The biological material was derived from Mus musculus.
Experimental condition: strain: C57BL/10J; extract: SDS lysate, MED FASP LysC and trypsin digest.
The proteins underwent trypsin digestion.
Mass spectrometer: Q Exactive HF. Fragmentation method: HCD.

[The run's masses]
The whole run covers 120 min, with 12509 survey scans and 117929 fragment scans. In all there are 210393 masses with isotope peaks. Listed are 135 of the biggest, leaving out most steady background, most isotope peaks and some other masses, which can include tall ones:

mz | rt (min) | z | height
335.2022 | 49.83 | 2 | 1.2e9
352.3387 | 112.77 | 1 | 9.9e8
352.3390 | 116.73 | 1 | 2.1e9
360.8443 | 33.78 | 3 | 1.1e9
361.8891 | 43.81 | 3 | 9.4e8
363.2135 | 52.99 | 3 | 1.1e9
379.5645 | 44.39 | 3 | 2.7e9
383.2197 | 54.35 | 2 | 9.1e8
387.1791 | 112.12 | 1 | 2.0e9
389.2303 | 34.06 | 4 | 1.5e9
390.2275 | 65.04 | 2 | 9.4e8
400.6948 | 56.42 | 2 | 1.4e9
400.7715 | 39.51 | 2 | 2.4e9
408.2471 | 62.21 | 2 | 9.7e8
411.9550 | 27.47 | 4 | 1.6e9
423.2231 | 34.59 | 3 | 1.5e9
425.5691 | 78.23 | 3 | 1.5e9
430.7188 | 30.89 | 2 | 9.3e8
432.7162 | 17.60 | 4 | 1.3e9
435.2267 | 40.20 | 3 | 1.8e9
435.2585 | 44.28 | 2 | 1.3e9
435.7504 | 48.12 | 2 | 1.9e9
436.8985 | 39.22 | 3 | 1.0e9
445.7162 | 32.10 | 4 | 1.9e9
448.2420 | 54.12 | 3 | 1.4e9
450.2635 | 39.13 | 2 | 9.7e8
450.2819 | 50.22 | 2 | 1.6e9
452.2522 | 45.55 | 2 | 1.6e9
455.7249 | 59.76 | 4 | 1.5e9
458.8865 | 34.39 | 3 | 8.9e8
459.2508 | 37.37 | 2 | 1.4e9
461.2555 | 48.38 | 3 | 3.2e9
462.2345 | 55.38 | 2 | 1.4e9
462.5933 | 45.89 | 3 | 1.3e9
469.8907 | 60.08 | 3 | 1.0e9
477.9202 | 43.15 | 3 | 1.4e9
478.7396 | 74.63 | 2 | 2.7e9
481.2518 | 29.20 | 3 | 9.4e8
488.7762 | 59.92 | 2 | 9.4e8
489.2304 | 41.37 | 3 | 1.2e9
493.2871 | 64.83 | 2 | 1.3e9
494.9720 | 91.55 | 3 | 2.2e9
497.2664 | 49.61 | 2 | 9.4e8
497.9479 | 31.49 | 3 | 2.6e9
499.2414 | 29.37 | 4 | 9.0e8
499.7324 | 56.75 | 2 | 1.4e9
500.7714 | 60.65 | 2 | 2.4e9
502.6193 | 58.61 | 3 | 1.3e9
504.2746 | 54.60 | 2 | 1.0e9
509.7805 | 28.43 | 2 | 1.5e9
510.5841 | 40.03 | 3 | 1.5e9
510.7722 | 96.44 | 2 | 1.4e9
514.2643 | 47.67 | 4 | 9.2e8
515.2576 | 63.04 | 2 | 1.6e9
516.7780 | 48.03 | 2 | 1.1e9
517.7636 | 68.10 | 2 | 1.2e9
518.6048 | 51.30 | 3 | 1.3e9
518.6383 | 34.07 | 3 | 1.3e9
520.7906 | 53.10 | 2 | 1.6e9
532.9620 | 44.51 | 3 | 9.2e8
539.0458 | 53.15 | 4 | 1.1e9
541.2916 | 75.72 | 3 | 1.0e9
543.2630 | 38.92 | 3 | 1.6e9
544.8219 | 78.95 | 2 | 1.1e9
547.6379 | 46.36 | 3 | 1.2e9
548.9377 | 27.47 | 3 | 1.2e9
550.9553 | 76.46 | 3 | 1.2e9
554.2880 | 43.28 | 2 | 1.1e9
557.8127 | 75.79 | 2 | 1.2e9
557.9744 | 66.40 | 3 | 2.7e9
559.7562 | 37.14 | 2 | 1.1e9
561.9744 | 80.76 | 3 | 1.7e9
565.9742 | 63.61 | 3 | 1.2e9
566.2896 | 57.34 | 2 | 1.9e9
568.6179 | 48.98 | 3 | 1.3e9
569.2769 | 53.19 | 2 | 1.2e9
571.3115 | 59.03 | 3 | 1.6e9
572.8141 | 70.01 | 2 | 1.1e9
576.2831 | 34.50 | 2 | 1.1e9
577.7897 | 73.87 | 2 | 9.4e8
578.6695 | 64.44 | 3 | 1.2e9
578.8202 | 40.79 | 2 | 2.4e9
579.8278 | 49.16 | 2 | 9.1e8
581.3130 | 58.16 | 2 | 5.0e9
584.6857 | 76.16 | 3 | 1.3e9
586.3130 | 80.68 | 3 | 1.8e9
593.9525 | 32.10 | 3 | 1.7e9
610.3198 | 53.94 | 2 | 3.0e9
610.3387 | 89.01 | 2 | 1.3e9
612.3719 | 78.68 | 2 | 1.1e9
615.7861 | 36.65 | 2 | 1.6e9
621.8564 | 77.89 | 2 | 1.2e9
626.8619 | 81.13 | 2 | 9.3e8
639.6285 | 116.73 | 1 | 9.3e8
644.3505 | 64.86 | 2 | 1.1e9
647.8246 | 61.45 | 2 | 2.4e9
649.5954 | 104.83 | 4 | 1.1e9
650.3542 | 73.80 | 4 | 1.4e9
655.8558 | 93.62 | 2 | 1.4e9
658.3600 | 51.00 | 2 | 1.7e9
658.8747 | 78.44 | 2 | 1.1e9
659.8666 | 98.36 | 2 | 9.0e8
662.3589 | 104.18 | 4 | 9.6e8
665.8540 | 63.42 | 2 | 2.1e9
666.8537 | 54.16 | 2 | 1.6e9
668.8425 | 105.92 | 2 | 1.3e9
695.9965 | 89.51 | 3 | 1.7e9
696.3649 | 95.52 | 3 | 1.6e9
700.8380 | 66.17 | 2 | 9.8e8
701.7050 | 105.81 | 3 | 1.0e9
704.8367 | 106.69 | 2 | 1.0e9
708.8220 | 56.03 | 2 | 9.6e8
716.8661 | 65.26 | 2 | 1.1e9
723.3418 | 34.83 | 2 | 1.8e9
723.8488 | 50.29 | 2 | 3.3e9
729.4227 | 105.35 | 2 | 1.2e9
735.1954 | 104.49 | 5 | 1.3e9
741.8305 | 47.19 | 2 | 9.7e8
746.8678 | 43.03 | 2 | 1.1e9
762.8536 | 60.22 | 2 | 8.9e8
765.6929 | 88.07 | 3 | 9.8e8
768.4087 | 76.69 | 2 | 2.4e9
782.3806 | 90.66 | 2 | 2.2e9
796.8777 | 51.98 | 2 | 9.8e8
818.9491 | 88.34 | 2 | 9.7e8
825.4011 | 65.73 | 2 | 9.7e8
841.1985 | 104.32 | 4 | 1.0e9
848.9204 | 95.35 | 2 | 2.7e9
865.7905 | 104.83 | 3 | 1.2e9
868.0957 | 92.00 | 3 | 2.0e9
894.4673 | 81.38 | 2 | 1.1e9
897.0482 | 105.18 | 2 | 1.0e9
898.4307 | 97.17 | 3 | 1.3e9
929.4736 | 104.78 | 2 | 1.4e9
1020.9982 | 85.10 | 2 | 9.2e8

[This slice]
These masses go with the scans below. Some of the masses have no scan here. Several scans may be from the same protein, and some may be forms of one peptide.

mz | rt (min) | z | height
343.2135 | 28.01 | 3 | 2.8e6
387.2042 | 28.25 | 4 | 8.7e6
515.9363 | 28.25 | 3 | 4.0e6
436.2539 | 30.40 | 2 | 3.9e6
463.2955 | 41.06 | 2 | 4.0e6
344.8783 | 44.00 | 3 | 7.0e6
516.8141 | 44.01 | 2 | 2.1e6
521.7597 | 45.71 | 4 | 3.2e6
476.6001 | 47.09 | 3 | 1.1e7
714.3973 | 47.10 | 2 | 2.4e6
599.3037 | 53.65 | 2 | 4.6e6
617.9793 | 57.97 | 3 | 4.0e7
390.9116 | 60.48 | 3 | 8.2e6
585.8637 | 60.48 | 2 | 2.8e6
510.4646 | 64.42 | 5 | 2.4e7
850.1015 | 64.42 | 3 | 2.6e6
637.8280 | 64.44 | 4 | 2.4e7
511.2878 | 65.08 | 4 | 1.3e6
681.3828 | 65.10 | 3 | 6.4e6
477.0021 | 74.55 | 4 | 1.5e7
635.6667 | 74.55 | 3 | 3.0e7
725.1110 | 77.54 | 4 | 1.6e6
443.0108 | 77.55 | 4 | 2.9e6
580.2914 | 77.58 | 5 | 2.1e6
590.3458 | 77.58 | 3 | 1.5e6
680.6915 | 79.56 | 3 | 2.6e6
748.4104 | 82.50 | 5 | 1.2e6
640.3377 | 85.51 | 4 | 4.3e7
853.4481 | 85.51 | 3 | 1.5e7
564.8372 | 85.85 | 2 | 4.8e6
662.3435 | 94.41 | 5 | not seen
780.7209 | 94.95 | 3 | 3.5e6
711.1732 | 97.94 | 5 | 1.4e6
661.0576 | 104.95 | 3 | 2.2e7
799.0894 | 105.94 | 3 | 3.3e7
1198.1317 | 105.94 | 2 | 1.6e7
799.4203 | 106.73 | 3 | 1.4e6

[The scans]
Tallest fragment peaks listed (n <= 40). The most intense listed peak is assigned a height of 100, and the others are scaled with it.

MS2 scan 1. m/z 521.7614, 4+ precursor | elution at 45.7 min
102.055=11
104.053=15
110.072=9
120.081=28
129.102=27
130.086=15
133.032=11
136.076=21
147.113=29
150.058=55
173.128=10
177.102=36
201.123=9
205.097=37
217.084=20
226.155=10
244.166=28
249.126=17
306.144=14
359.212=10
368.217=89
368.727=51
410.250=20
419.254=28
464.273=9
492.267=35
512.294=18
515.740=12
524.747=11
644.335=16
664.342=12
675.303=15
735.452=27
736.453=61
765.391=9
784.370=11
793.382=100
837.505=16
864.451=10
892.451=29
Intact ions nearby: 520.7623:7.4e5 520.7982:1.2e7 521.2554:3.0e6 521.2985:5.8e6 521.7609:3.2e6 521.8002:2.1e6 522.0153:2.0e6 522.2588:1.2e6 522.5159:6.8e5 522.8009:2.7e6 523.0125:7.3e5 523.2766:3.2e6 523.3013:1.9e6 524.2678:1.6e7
Candidates:
  DDFLRHYTVSDPRTHPK | 0.90
Annotated peaks: 110.072: imm. H, 120.081: imm. F, 129.102: y1-H2O, 130.086: y1-NH3, 136.076: imm. Y, 147.113: y1, 226.155: y2-H2O, 244.166: y2, 359.212: y6-H2O 2+, 368.217: y6 2+, 492.267: int(PRTH), 515.740: b8-H2O 2+, 524.747: b8 2+, 675.303: b11 2+, 784.370: b6, 793.382: b13-NH3 2+

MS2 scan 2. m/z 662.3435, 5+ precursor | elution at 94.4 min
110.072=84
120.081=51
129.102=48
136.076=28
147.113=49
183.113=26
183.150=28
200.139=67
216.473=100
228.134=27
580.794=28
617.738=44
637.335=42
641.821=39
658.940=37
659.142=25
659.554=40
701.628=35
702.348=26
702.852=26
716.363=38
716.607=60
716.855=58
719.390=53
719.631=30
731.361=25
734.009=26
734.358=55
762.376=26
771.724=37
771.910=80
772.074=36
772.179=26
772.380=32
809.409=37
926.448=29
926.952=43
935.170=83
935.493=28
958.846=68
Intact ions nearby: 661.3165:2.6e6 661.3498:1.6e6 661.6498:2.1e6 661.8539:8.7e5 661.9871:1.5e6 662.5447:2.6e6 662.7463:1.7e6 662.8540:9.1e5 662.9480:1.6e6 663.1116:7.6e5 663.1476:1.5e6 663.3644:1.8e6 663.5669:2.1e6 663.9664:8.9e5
Candidates:
  QRRDFLGEASIMGQFDHPNIIHLEGVVTK | 0.90
Annotated peaks: 110.072: imm. H, 120.081: imm. F, 129.102: y1-H2O, 147.113: y1, 580.794: b10 2+, 637.335: b11 2+, 658.940: p-NH3 5+, 659.142: p-NH3 5+ isotope, 702.852: b12 2+, 731.361: b13 2+, 734.009: b19 3+, 771.724: b20 3+, 809.409: b21 3+, 926.448: b16 2+, 926.952: b16 2+ isotope

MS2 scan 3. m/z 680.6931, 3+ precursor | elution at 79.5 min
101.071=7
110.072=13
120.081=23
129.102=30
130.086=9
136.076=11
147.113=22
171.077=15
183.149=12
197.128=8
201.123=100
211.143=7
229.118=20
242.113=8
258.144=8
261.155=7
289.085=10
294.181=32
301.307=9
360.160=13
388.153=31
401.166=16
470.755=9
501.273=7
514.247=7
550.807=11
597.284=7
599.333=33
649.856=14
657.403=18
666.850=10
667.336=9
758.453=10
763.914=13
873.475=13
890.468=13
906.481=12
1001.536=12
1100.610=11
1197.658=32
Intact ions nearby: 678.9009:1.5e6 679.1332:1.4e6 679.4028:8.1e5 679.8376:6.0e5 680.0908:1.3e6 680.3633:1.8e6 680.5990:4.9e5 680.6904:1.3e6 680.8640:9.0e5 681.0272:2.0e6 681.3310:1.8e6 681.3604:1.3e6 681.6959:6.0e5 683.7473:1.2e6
Candidates:
  DLN(+0.98)GIDLTPVQDTPVASRK | 0.95
Annotated peaks: 101.071: imm. Q, 129.102: y1-H2O, 130.086: y1-NH3, 147.113: y1, 197.128: int(PV), 201.123: a2, 229.118: b2, 258.144: int(VAS), 401.166: b4, 501.273: y9 2+, 514.247: b5, 550.807: y10 2+, 599.333: y11 2+, 649.856: y12 2+, 657.403: y6, 758.453: y7, 763.914: y14 2+, 873.475: y8, 906.481: y17 2+, 1001.536: y9, 1100.610: y10, 1197.658: y11

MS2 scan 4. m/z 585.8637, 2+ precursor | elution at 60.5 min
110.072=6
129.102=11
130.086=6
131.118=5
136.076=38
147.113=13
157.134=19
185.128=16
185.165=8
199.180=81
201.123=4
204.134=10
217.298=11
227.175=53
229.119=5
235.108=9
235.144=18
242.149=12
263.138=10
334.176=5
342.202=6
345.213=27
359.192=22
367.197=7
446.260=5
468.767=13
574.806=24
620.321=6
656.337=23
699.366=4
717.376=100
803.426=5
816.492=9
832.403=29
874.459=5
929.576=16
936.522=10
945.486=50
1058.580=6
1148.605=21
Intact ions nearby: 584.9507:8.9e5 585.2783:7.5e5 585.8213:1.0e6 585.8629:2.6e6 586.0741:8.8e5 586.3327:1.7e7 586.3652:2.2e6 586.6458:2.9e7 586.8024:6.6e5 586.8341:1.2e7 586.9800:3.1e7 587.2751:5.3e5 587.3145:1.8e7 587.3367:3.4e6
Candidates:
  LQLVVLRDSK | 0.90
Annotated peaks: 129.102: y1-H2O, 130.086: y1-NH3, 147.113: y1, 242.149: b2, 816.492: y7, 929.576: y8
Looks chimeric with: LLLDPSSTPTK/2 at m/z 586.33, with 227.175: b2, 345.213: y3, 446.260: y4, 620.321: y6, 717.376: y7, 832.403: y8, 945.486: y9, 1058.580: y10

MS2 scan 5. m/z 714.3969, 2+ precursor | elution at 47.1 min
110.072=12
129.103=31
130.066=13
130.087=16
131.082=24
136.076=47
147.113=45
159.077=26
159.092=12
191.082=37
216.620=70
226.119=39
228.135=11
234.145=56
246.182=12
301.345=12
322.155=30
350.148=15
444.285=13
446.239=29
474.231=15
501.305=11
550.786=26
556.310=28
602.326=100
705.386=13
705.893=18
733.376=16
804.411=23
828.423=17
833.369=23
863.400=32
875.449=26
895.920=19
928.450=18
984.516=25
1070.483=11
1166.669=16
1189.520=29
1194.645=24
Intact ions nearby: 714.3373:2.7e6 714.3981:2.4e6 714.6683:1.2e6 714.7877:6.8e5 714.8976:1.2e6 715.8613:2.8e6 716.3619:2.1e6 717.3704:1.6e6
Candidates:
  LNTEVRDVGPLSK | 0.99
Annotated peaks: 129.103: y1-H2O, 130.087: y1-NH3, 147.113: y1, 228.135: b2, 234.145: y2, 444.285: y4, 501.305: y5, 705.386: p-H2O 2+, 705.893: p-NH3 2+, 828.423: b7, 984.516: b9, 1194.645: b11

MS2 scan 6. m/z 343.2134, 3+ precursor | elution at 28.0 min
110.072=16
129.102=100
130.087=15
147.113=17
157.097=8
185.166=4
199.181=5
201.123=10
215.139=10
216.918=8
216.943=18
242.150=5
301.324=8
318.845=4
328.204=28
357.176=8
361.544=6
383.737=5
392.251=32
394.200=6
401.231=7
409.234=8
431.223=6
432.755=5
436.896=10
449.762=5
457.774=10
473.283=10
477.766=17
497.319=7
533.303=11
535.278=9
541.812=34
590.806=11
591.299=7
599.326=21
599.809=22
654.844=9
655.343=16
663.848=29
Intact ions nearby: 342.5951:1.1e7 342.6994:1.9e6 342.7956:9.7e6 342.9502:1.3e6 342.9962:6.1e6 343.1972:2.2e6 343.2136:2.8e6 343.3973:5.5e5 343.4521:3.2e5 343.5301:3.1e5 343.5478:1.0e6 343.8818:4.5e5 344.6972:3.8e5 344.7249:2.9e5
Candidates:
  LIRNPSSLK | 0.90
Annotated peaks: 129.102: y1-H2O, 130.087: y1-NH3, 147.113: y1, 199.181: a2, 401.231: y7 2+, 432.755: b8-NH3 2+, 457.774: y8 2+, 497.319: b4

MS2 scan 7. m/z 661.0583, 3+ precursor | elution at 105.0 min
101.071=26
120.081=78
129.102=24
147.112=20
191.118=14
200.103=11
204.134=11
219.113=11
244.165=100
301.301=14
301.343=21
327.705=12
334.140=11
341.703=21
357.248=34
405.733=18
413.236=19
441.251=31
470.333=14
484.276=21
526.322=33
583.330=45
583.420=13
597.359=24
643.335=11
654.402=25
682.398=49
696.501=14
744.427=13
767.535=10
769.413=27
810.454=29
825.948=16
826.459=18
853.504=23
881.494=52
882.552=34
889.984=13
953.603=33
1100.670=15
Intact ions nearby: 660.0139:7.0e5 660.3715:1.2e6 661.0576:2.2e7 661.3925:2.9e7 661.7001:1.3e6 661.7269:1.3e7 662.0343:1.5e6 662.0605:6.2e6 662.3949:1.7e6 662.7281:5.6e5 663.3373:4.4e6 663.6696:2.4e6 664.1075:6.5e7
Candidates:
  GRAQLGVQAFADALLIIPK | 0.99
Annotated peaks: 101.071: imm. Q, 120.081: imm. F, 129.102: y1-H2O, 147.112: y1, 191.118: int(AF-CO), 200.103: int(AQ), 219.113: int(AF), 244.165: y2, 334.140: int(FAD), 341.703: b7 2+, 357.248: y3, 405.733: b8 2+, 413.236: int(DALL), 441.251: b9 2+, 470.333: y4, 583.330: b6, 583.420: y5, 643.335: b13 2+, 654.402: a7, 682.398: b7, 696.501: y6, 767.535: y7, 810.454: b8, 853.504: a9, 881.494: b9, 953.603: y9, 1100.670: y10

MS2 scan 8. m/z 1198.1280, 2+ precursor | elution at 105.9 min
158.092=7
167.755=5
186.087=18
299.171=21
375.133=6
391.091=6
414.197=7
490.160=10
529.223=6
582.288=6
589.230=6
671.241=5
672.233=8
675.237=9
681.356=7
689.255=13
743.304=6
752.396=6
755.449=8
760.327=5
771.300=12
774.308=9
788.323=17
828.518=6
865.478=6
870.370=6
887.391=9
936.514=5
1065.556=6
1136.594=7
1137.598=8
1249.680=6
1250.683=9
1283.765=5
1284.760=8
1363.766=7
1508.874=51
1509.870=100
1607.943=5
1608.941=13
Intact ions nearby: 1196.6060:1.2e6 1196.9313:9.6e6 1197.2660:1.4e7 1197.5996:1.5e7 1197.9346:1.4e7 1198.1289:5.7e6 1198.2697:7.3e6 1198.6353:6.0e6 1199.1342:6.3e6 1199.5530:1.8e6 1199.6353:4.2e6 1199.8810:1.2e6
Candidates:
  NAIDDGCVVPGAGAVEVALAEALIK | 0.90
Annotated peaks: 158.092: a2, 186.087: b2, 299.171: b3, 375.133: int(DGCV), 391.091: int(DDGC), 414.197: b4, 529.223: b5, 671.241: b7-H2O, 672.233: b7-NH3, 689.255: b7, 760.327: a8, 771.300: b8-NH3, 788.323: b8, 828.518: y8, 870.370: b9-NH3, 887.391: b9, 1283.765: y13, 1508.874: y16, 1607.943: y17

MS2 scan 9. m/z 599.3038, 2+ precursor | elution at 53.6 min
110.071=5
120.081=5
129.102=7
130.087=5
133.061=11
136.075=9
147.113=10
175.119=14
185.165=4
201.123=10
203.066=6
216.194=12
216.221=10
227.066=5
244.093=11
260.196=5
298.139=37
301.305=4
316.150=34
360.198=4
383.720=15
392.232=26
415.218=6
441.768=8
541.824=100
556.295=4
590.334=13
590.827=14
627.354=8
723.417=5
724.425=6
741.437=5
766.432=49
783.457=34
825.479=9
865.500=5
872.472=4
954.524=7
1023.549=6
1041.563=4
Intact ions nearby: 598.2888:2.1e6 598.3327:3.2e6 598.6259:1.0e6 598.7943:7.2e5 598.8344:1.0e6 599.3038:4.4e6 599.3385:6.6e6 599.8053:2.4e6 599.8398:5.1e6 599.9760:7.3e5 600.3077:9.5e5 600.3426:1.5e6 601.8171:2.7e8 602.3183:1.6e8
Candidates:
  DQETSYTIIK | 0.90
Annotated peaks: 129.102: y1-H2O, 130.087: y1-NH3, 136.075: imm. Y, 147.113: y1, 227.066: b2-NH3, 244.093: b2, 260.196: y2, 724.425: y6, 825.479: y7, 954.524: y8

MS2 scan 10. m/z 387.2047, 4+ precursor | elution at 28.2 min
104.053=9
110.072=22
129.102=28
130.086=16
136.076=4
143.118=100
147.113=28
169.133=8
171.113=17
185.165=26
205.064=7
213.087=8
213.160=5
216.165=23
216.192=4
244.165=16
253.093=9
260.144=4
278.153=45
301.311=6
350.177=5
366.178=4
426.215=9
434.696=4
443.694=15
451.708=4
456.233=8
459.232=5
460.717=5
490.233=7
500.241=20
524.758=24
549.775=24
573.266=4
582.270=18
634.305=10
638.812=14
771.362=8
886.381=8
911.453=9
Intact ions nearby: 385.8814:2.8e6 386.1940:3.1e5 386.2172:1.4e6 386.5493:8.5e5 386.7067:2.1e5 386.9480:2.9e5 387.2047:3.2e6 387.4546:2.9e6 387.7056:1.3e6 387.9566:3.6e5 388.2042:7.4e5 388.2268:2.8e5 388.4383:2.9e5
Candidates:
  GLVLDHGARHPDMK | 0.99
Annotated peaks: 104.053: imm. M, 110.072: imm. H, 129.102: y1-H2O, 130.086: y1-NH3, 143.118: a2, 147.113: y1, 171.113: b2, 185.165: int(LV-CO), 213.087: int(PD), 213.160: int(LV), 253.093: int(DH), 260.144: y2-H2O, 278.153: y2, 350.177: y9 3+, 366.178: int(LDH), 426.215: y11 3+, 456.233: y8 2+, 459.232: y12 3+, 490.233: y4, 524.758: y9 2+, 573.266: y10-H2O 2+, 582.270: y10 2+, 638.812: y11 2+, 911.453: y8

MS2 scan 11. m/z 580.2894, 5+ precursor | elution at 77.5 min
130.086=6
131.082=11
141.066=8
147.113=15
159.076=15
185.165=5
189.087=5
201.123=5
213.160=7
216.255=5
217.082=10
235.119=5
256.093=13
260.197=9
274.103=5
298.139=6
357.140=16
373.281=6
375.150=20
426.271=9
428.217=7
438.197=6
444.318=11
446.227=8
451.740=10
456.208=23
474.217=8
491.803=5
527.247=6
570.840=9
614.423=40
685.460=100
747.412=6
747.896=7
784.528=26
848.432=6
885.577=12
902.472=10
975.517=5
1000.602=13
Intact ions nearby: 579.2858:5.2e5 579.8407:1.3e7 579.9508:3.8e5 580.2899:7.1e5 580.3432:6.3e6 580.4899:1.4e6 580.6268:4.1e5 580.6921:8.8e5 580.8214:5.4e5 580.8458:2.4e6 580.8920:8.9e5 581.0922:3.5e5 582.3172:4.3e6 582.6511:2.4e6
Candidates:
  LPGVRTYIDPHTYEDPNQAVHEFAK | 0.55
  ASTDVASSRDPTVTMVWDQSSTKVSLK as its M+1 isotope | 0.15
Annotated peaks (best match): 130.086: y1-NH3, 147.113: y1, 201.123: y2-NH3
Looks chimeric with: GTDTVAGIALIK/2 at m/z 579.84, with 159.076: b2, 260.197: y2, 274.103: b3, 373.281: y3, 375.150: b4, 444.318: y4, 474.217: b5, 614.423: y6, 685.460: y7, 784.528: y8, 885.577: y9, 1000.602: y10

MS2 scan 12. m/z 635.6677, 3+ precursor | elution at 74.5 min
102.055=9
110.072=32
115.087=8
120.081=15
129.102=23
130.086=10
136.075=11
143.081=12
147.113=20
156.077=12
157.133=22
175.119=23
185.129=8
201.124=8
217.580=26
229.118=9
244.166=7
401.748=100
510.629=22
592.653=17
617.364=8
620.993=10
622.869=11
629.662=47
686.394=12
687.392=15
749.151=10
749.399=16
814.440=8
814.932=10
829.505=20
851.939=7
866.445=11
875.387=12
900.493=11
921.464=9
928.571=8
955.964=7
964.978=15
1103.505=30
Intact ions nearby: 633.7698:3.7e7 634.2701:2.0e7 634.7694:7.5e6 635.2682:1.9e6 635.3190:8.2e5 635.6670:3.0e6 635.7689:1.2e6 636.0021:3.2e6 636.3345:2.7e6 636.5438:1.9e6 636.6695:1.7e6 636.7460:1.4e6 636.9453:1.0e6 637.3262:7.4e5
Candidates:
  EMDRETLIDVARTSLR | 0.90
Annotated peaks: 102.055: a1, 175.119: y1, 201.124: int(SL), 229.118: int(ID), 401.748: y7 2+, 510.629: y13 3+, 592.653: y15 3+, 622.869: y11 2+, 629.662: p-H2O 3+, 686.394: y6-NH3, 687.392: y12 2+, 814.440: y14-NH3 2+, 875.387: b7, 900.493: y8-NH3, 1103.505: b9

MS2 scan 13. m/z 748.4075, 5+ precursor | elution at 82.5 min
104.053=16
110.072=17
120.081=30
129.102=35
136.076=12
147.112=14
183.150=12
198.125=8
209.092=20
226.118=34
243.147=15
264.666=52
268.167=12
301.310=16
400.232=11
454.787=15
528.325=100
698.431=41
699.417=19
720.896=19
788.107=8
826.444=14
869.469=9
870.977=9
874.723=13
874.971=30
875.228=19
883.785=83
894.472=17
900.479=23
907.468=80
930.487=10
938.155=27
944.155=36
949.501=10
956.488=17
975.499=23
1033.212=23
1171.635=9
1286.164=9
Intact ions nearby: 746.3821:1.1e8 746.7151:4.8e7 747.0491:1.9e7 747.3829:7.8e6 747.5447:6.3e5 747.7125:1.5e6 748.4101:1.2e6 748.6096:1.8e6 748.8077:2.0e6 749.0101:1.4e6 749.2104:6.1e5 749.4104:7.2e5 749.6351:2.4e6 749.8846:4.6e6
Candidates:
  NKPQSILGSSSVRDVPAPGLSLHPSSSMPIGLPAGRK | 0.60
Annotated peaks: 104.053: imm. M, 110.072: imm. H, 129.102: y1-H2O, 147.112: y1, 226.118: b2-NH3, 243.147: b2, 264.666: y5 2+, 268.167: int(VPA), 454.787: y9 2+, 528.325: y5, 698.431: y7, 900.479: b27 3+, 944.155: b28 3+, 1033.212: b31 3+

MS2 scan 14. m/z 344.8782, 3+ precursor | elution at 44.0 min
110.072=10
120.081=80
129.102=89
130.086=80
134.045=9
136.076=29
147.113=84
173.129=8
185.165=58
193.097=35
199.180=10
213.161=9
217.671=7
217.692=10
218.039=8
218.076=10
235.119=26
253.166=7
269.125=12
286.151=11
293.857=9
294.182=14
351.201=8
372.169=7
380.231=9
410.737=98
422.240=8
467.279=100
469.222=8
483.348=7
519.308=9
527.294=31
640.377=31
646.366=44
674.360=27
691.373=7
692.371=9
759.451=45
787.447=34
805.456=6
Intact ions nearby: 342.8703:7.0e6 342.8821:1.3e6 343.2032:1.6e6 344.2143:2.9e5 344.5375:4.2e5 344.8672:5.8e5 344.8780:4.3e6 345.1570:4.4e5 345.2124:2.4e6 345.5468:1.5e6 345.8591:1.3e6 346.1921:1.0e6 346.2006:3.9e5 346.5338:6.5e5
Candidates:
  VLLREAGFK | 0.99
Annotated peaks: 120.081: imm. F, 129.102: y1-H2O, 130.086: y1-NH3, 147.113: y1, 185.165: a2, 213.161: b2, 286.151: int(RE), 294.182: y2, 351.201: y3, 410.737: y7 2+, 422.240: y4, 467.279: y8 2+

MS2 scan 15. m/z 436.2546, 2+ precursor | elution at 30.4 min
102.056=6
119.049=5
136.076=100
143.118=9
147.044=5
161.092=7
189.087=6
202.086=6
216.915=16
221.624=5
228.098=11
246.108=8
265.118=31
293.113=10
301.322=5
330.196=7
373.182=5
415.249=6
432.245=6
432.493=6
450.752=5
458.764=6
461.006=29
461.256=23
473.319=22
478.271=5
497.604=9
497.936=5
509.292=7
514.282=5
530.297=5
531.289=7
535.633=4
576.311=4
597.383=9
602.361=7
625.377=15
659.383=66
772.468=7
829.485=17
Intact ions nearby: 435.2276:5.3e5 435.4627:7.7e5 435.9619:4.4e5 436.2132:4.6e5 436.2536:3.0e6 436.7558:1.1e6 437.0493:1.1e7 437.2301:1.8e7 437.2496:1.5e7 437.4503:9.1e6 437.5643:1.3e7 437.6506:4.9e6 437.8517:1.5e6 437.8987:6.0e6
Candidates: none found

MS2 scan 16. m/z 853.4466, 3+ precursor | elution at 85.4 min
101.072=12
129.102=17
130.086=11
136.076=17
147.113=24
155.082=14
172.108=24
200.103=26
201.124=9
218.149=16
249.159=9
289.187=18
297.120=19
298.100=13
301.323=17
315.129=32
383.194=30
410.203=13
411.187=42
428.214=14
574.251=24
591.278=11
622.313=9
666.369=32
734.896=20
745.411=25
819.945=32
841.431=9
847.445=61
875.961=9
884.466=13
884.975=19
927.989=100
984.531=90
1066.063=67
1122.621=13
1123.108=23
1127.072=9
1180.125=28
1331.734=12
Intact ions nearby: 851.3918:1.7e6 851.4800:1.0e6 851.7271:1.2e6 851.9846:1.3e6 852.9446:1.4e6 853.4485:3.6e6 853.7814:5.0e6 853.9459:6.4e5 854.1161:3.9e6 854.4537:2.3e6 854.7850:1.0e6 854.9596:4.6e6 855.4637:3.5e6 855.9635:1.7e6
Candidates:
  QADLYISEGLHPRIITEGFEAAK | 0.99
Annotated peaks: 101.072: a1, 129.102: y1-H2O, 130.086: y1-NH3, 136.076: imm. Y, 147.113: y1, 172.108: a2, 200.103: b2, 201.124: y2-NH3, 218.149: y2, 289.187: y3, 297.120: b3-H2O, 298.100: b3-NH3, 315.129: b3, 410.203: b4-H2O, 411.187: b4-NH3, 428.214: b4, 574.251: b5-NH3, 591.278: b5, 622.313: y6, 666.369: y12 2+, 734.896: y13 2+, 819.945: y15 2+, 847.445: p-H2O 3+, 875.961: y16-NH3 2+, 884.466: y16 2+, 884.975: y16 2+ isotope, 927.989: y17 2+, 984.531: y18 2+, 1066.063: y19 2+, 1127.072: b20-NH3 2+, 1180.125: y21 2+, 1331.734: y12

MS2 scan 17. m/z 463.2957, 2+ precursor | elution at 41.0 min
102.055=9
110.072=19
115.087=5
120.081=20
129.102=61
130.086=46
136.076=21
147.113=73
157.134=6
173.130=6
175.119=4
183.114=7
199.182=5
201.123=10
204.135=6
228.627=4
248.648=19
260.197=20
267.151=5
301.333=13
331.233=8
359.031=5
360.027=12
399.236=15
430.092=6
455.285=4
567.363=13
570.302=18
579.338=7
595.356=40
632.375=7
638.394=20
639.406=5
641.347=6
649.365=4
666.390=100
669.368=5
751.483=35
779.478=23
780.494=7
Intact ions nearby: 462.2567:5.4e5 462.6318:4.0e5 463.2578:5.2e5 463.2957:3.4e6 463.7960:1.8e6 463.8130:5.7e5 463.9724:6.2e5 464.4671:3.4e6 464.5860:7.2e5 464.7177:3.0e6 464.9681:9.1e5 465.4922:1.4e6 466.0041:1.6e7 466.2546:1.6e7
Candidates:
  RELPVAIK | 0.80
  REIPVAIK | 0.20
Annotated peaks (best match): 102.055: imm. E, 129.102: y1-H2O, 130.086: y1-NH3, 147.113: y1, 248.648: b4 2+, 260.197: y2, 331.233: y3, 399.236: b3, 567.363: a5, 595.356: b5, 638.394: a6, 649.365: b6-NH3, 666.390: b6, 751.483: a7, 779.478: b7

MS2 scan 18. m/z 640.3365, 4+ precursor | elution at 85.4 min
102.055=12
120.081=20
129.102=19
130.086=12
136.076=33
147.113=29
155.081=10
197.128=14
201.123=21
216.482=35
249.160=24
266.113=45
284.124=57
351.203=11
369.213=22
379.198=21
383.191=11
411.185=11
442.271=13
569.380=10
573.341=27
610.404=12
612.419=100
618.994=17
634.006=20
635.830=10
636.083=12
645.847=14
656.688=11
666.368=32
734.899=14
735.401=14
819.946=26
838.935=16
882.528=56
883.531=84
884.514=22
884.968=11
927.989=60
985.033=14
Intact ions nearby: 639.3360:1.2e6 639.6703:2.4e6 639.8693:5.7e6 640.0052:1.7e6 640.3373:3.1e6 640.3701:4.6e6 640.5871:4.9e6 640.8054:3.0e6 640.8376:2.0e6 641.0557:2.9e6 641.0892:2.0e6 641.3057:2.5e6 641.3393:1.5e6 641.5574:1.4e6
The same neutral mass as scan 16, in a different charge state and at about the same time. Shared peaks include that scan's y1, y12 2+, y13 2+, y15 2+ and y17 2+.
Candidates:
  QADLYISEGLHPRIITEGFEAAK | 0.90
Annotated peaks: 102.055: imm. E, 120.081: imm. F, 129.102: y1-H2O, 130.086: y1-NH3, 136.076: imm. Y, 147.113: y1, 201.123: y2-NH3, 411.185: b4-NH3, 618.994: y17 3+, 635.830: p-H2O 4+, 636.083: p-NH3 4+, 656.688: y18 3+, 666.368: y12 2+, 734.899: y13 2+, 735.401: y13 2+ isotope, 819.946: y15 2+, 927.989: y17 2+

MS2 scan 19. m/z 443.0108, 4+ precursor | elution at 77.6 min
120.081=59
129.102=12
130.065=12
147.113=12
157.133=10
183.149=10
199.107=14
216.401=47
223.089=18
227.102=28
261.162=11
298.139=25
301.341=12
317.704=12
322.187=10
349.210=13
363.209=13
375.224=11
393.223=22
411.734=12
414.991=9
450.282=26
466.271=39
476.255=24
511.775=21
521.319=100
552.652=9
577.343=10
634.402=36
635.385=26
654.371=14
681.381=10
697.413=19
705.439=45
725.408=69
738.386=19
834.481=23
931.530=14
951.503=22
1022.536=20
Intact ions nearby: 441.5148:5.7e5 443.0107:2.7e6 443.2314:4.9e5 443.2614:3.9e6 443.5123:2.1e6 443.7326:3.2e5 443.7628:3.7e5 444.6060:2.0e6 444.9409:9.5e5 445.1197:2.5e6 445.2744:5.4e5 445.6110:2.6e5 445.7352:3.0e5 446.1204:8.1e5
Candidates:
  IPIRWTAPEAIAFRK | 0.99
Annotated peaks: 120.081: imm. F, 129.102: y1-H2O, 147.113: y1, 183.149: a2, 199.107: int(PE-CO), 227.102: int(PE), 261.162: y4 2+, 298.139: int(APE), 317.704: y5 2+, 375.224: b6-H2O 2+, 450.282: y3, 466.271: y8 2+, 521.319: y4, 552.652: y14 3+, 634.402: y5, 654.371: int(PIRWT), 705.439: y6, 725.408: int(PIRWTA), 834.481: y7, 931.530: y8

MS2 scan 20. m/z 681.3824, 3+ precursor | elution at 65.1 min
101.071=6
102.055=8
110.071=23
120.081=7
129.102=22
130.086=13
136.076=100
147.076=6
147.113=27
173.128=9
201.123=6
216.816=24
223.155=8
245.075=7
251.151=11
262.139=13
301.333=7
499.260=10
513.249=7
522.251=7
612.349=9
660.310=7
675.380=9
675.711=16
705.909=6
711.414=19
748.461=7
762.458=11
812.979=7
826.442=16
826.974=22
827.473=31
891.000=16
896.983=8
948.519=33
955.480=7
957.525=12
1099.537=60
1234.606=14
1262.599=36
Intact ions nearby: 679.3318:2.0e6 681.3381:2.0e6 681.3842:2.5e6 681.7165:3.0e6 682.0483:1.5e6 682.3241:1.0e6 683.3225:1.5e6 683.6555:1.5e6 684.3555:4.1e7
Candidates:
  SSGVVRLNTVRQIIEQDK | 0.90
Annotated peaks: 101.071: imm. Q, 102.055: imm. E, 129.102: y1-H2O, 130.086: y1-NH3, 147.076: a2, 147.113: y1, 262.139: y2, 675.380: p-H2O 3+, 675.711: p-NH3 3+, 705.909: b13 2+, 762.458: b14 2+, 826.974: b15 2+, 827.473: b15 2+ isotope, 891.000: b16 2+, 948.519: b17 2+

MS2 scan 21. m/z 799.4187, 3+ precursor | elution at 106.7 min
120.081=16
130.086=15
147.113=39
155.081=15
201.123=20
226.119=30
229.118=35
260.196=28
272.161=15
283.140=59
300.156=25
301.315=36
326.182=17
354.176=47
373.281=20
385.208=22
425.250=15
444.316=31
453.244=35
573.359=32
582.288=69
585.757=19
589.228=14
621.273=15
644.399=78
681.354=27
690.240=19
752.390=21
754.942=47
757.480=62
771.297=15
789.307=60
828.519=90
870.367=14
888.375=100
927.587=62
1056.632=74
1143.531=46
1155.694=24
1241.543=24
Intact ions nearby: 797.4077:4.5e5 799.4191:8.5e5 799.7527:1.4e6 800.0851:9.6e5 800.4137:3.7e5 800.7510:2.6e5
Compared with scan 8, this peptide measures about 0.99 Da heavier. Shared peaks include that scan's y8. Shifted by that mass: that scan's b3 to 300.156, b7 to 690.240, b8 to 789.307, b9 to 888.375.
Candidates:
  N(+0.98)AIDDGCVVPGAGAVEVALAEALIK | 0.98
Annotated peaks: 130.086: y1-NH3, 147.113: y1, 155.081: int(PG), 201.123: int(ID-CO), 226.119: int(PGA), 229.118: int(ID), 260.196: y2, 272.161: a3, 283.140: int(PGAG), 300.156: b3, 354.176: int(PGAGA), 373.281: y3, 385.208: int(ALAE), 444.316: y4, 453.244: int(PGAGAV), 573.359: y5, 644.399: y6, 690.240: b7, 754.942: y16 2+, 757.480: y7, 771.297: b8-H2O, 789.307: b8, 828.519: y8, 870.367: b9-H2O, 888.375: b9, 927.587: y9, 1056.632: y10, 1155.694: y11, 1241.543: b14

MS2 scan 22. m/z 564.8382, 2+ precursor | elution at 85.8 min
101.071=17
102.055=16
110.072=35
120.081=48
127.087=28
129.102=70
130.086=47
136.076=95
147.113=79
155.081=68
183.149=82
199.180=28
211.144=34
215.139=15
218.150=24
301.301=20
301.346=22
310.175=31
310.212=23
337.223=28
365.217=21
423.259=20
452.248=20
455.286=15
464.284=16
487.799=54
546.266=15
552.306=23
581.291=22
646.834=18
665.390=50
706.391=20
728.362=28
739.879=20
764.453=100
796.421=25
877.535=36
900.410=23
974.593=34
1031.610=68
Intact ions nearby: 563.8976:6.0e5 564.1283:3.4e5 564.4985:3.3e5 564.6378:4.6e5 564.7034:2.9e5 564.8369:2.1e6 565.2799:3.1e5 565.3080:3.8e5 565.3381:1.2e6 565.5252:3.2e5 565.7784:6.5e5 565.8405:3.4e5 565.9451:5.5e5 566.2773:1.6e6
Candidates:
  PGPIVIELYK | 0.99
Annotated peaks: 102.055: imm. E, 127.087: a2, 129.102: y1-H2O, 130.086: y1-NH3, 136.076: imm. Y, 147.113: y1, 155.081: b2, 183.149: int(PI-CO), 211.144: int(PI), 310.175: y2, 310.212: int(PIV), 337.223: a4, 365.217: b4, 423.259: y3, 455.286: int(IVIE), 464.284: b5, 487.799: y8 2+, 552.306: y4, 665.390: y5, 764.453: y6, 877.535: y7, 974.593: y8, 1031.610: y9

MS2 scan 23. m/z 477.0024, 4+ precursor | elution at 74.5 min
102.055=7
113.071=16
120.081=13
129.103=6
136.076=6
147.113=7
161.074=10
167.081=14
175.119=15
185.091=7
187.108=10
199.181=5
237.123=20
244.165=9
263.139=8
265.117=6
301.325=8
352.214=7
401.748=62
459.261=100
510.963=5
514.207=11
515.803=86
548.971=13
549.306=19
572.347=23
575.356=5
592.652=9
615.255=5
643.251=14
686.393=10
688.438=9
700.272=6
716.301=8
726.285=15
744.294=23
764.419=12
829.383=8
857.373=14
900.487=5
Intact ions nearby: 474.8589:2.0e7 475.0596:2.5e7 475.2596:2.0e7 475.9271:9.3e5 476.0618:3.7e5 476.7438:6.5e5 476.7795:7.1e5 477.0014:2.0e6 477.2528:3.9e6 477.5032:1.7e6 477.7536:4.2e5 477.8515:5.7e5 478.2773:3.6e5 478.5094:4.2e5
The same neutral mass as scan 12, at another charge and at about the same time. Shared peaks include that scan's y1, y7 2+ and y15 3+.
Candidates:
  EMDRETLIDVARTSLR | 0.99
Annotated peaks: 102.055: a1, 175.119: y1, 352.214: y6 2+, 401.748: y7 2+, 459.261: y8 2+, 514.207: b4-H2O, 515.803: y9 2+, 548.971: y14 3+, 549.306: y14 3+ isotope, 572.347: y10 2+, 592.652: y15 3+, 643.251: b5-H2O, 686.393: y6-NH3, 744.294: b6-H2O, 857.373: b7-H2O, 900.487: y8-NH3

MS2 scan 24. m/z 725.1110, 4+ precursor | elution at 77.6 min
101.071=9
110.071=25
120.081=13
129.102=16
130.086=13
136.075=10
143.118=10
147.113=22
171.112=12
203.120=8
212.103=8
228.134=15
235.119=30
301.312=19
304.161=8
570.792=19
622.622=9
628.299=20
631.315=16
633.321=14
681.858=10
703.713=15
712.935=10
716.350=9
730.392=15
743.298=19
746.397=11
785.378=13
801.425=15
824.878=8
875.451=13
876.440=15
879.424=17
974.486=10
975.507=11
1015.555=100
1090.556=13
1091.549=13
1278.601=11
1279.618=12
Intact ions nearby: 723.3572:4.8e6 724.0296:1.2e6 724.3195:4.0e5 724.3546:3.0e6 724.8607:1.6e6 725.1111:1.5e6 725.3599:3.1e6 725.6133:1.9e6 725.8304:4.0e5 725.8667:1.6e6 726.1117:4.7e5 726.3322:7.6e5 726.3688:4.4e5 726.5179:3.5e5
Candidates:
  LPGVRTYIDPHTYEDPNQAVHEFAK | 0.90
Annotated peaks: 101.071: imm. Q, 110.071: imm. H, 120.081: imm. F, 129.102: y1-H2O, 130.086: y1-NH3, 136.075: imm. Y, 143.118: int(AV-CO), 147.113: y1, 171.112: int(AV), 212.103: int(PN), 235.119: int(PH), 570.792: y10 2+, 628.299: y11 2+, 631.315: y5, 730.392: y6, 743.298: int(PHTYED), 801.425: y7, 824.878: y14 2+, 879.424: b15 2+, 1015.555: b9

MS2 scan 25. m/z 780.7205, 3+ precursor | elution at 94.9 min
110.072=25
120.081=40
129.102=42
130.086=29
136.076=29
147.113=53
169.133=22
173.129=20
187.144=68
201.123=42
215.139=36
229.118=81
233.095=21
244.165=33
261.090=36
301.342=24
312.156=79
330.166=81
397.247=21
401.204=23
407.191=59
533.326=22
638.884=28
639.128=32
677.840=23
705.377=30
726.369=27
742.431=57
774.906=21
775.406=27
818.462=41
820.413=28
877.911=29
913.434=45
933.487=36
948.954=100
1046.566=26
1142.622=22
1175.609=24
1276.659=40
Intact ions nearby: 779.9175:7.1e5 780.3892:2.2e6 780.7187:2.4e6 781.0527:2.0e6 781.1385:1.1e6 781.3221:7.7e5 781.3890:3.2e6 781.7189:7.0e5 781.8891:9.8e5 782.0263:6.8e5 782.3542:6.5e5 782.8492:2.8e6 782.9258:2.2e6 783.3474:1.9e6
Candidates:
  IDTIAADESFTELDLGDRVMK as its M+1 isotope | 0.99
Annotated peaks: 120.081: imm. F, 129.102: y1-H2O, 130.086: y1-NH3, 147.113: y1, 187.144: int(TI-CO), 201.123: a2, 215.139: int(TI), 229.118: b2, 312.156: b3-H2O, 330.166: b3, 401.204: int(DTIA), 533.326: y4, 705.377: y6, 818.462: y7, 820.413: y14 2+, 877.911: y15 2+, 913.434: y16 2+, 933.487: y8, 948.954: y17 2+, 1046.566: y9, 1175.609: y10, 1276.659: y11

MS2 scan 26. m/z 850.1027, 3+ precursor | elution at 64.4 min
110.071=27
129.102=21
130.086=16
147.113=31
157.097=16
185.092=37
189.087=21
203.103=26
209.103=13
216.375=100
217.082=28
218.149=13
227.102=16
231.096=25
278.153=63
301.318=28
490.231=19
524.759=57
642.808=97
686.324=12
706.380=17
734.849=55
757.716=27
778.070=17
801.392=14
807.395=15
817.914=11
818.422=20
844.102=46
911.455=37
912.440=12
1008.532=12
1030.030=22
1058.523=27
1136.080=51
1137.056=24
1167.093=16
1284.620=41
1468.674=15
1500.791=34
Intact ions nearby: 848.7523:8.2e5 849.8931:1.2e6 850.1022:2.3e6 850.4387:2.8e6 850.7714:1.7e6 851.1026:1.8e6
Relative to scan 10, this peptide measures about 1002.50 Da heavier. Shared peaks include that scan's y1, y2, y4, y8 and y9 2+.
Candidates:
  SETDTSLIRGLVLDHGARHPDMK | 0.90
Annotated peaks: 110.071: imm. H, 129.102: y1-H2O, 130.086: y1-NH3, 147.113: y1, 189.087: a2, 217.082: b2, 278.153: y2, 490.231: y4, 524.759: y9 2+, 844.102: p-H2O 3+, 911.455: y8, 1030.030: b19 2+, 1136.080: b21 2+, 1500.791: b14

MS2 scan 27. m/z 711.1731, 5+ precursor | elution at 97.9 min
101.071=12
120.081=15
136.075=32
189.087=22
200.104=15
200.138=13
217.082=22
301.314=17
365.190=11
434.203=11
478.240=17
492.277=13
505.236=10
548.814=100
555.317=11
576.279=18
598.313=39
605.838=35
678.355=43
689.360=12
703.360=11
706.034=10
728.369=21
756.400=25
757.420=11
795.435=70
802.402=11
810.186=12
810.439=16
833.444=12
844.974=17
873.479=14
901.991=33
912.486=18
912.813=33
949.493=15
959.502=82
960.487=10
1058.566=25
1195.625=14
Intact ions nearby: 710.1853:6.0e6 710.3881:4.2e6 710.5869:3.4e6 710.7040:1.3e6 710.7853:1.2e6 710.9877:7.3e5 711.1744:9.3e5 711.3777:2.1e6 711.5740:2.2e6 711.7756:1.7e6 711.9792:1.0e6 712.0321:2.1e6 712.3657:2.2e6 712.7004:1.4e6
Candidates:
  AGAYAAALQGYQDGVHILLQGVSGDPSPARREGVK | 0.90
Annotated peaks: 101.071: a2, 136.075: imm. Y, 200.104: b3, 434.203: b5, 505.236: b6, 548.814: y10 2+, 576.279: b7, 678.355: y13 2+, 689.360: b8, 756.400: y15 2+, 912.486: y26 3+, 912.813: y26 3+ isotope, 1058.566: y20 2+

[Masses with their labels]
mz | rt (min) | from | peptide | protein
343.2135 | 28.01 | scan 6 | LIRNPSSLK | Epha5
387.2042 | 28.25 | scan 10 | GLVLDHGARHPDMK | Cct6a
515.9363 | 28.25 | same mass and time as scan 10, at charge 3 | GLVLDHGARHPDMK | Cct6a
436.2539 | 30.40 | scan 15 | unassigned | -
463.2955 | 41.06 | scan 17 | RELPVAIK (I or L uncertain) | Epha5 (or a close relative)
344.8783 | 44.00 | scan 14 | VLLREAGFK | Tjp2
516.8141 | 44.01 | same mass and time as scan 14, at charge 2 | VLLREAGFK | Tjp2
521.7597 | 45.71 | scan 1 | DDFLRHYTVSDPRTHPK | Snx15
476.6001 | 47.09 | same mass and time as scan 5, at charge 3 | LNTEVRDVGPLSK | Epha5
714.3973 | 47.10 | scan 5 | LNTEVRDVGPLSK | Epha5
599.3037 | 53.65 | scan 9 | DQETSYTIIK | Epha5
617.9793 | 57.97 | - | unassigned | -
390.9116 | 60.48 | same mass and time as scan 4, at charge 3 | LQLVVLRDSK | Tjp2
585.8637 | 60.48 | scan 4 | LQLVVLRDSK | Tjp2
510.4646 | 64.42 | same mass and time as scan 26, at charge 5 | SETDTSLIRGLVLDHGARHPDMK | Cct6a
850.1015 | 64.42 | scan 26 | SETDTSLIRGLVLDHGARHPDMK | Cct6a
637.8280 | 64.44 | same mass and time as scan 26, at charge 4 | SETDTSLIRGLVLDHGARHPDMK | Cct6a
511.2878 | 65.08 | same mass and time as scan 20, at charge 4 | SSGVVRLNTVRQIIEQDK | Tjp2
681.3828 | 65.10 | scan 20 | SSGVVRLNTVRQIIEQDK | Tjp2
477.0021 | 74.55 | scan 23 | EMDRETLIDVARTSLR | Cct6a
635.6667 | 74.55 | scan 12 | EMDRETLIDVARTSLR | Cct6a
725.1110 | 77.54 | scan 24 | LPGVRTYIDPHTYEDPNQAVHEFAK | Epha5
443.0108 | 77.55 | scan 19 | IPIRWTAPEAIAFRK | Epha5 (or a close relative)
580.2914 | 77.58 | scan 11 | LPGVRTYIDPHTYEDPNQAVHEFAK (uncertain) | Epha5, if the peptide is right
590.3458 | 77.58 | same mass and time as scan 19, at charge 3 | IPIRWTAPEAIAFRK | Epha5 (or a close relative)
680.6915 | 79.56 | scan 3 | DLN(+0.98)GIDLTPVQDTPVASRK | Aida
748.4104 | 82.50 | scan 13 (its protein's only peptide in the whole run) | NKPQSILGSSSVRDVPAPGLSLHPSSSMPIGLPAGRK (uncertain) | Arhgef28, if the peptide is right (rests on one peptide)
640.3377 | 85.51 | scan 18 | QADLYISEGLHPRIITEGFEAAK | Cct6a
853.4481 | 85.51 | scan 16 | QADLYISEGLHPRIITEGFEAAK | Cct6a
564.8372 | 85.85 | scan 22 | PGPIVIELYK | Aida
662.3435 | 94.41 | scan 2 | QRRDFLGEASIMGQFDHPNIIHLEGVVTK | Epha5
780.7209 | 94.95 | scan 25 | IDTIAADESFTELDLGDRVMK as its M+1 isotope | Epha5
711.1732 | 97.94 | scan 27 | AGAYAAALQGYQDGVHILLQGVSGDPSPARREGVK | Snx15
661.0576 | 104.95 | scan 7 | GRAQLGVQAFADALLIIPK | Cct6a
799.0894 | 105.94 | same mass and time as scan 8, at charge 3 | NAIDDGCVVPGAGAVEVALAEALIK | Cct6a
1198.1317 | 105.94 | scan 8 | NAIDDGCVVPGAGAVEVALAEALIK | Cct6a
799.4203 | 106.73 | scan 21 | N(+0.98)AIDDGCVVPGAGAVEVALAEALIK | Cct6a

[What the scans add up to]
- Scans 1 and 27: 2 peptides of Sorting nexin-15 (Snx15, Q91WE1). These scans cover residues 7-23 and 285-319 of its 337 residues.
- Scans 2, 5, 6, 9, 17, 19, 24 and 25: 8 peptides of Ephrin type-A receptor 5 (Epha5, Q60629). These scans cover residues 176-209, 348-357, 483-507, 539-546, 556-584, 679-693 and 774-782 of its 876 residues. 2 of the peptides could also come from a close relative. Scan 11 may belong here too.
- Scans 3 and 22: 2 peptides of Axin interactor, dorsalization-associated protein (Aida, Q8C4Q6). These scans cover residues 194-212 and 267-276 of its 305 residues.
- Scans 4, 14 and 20: 3 peptides of Tight junction protein 2 (Tjp2, Q9Z0U1). These scans cover residues 357-366, 704-712 and 752-769 of its 1167 residues.
- Scans 7, 8, 10, 12, 16, 18, 21, 23 and 26: 6 peptides of T-complex protein 1 subunit zeta (Cct6a, P80317). These scans cover residues 105-127, 142-157, 200-222, 400-424 and 431-449 of its 531 residues.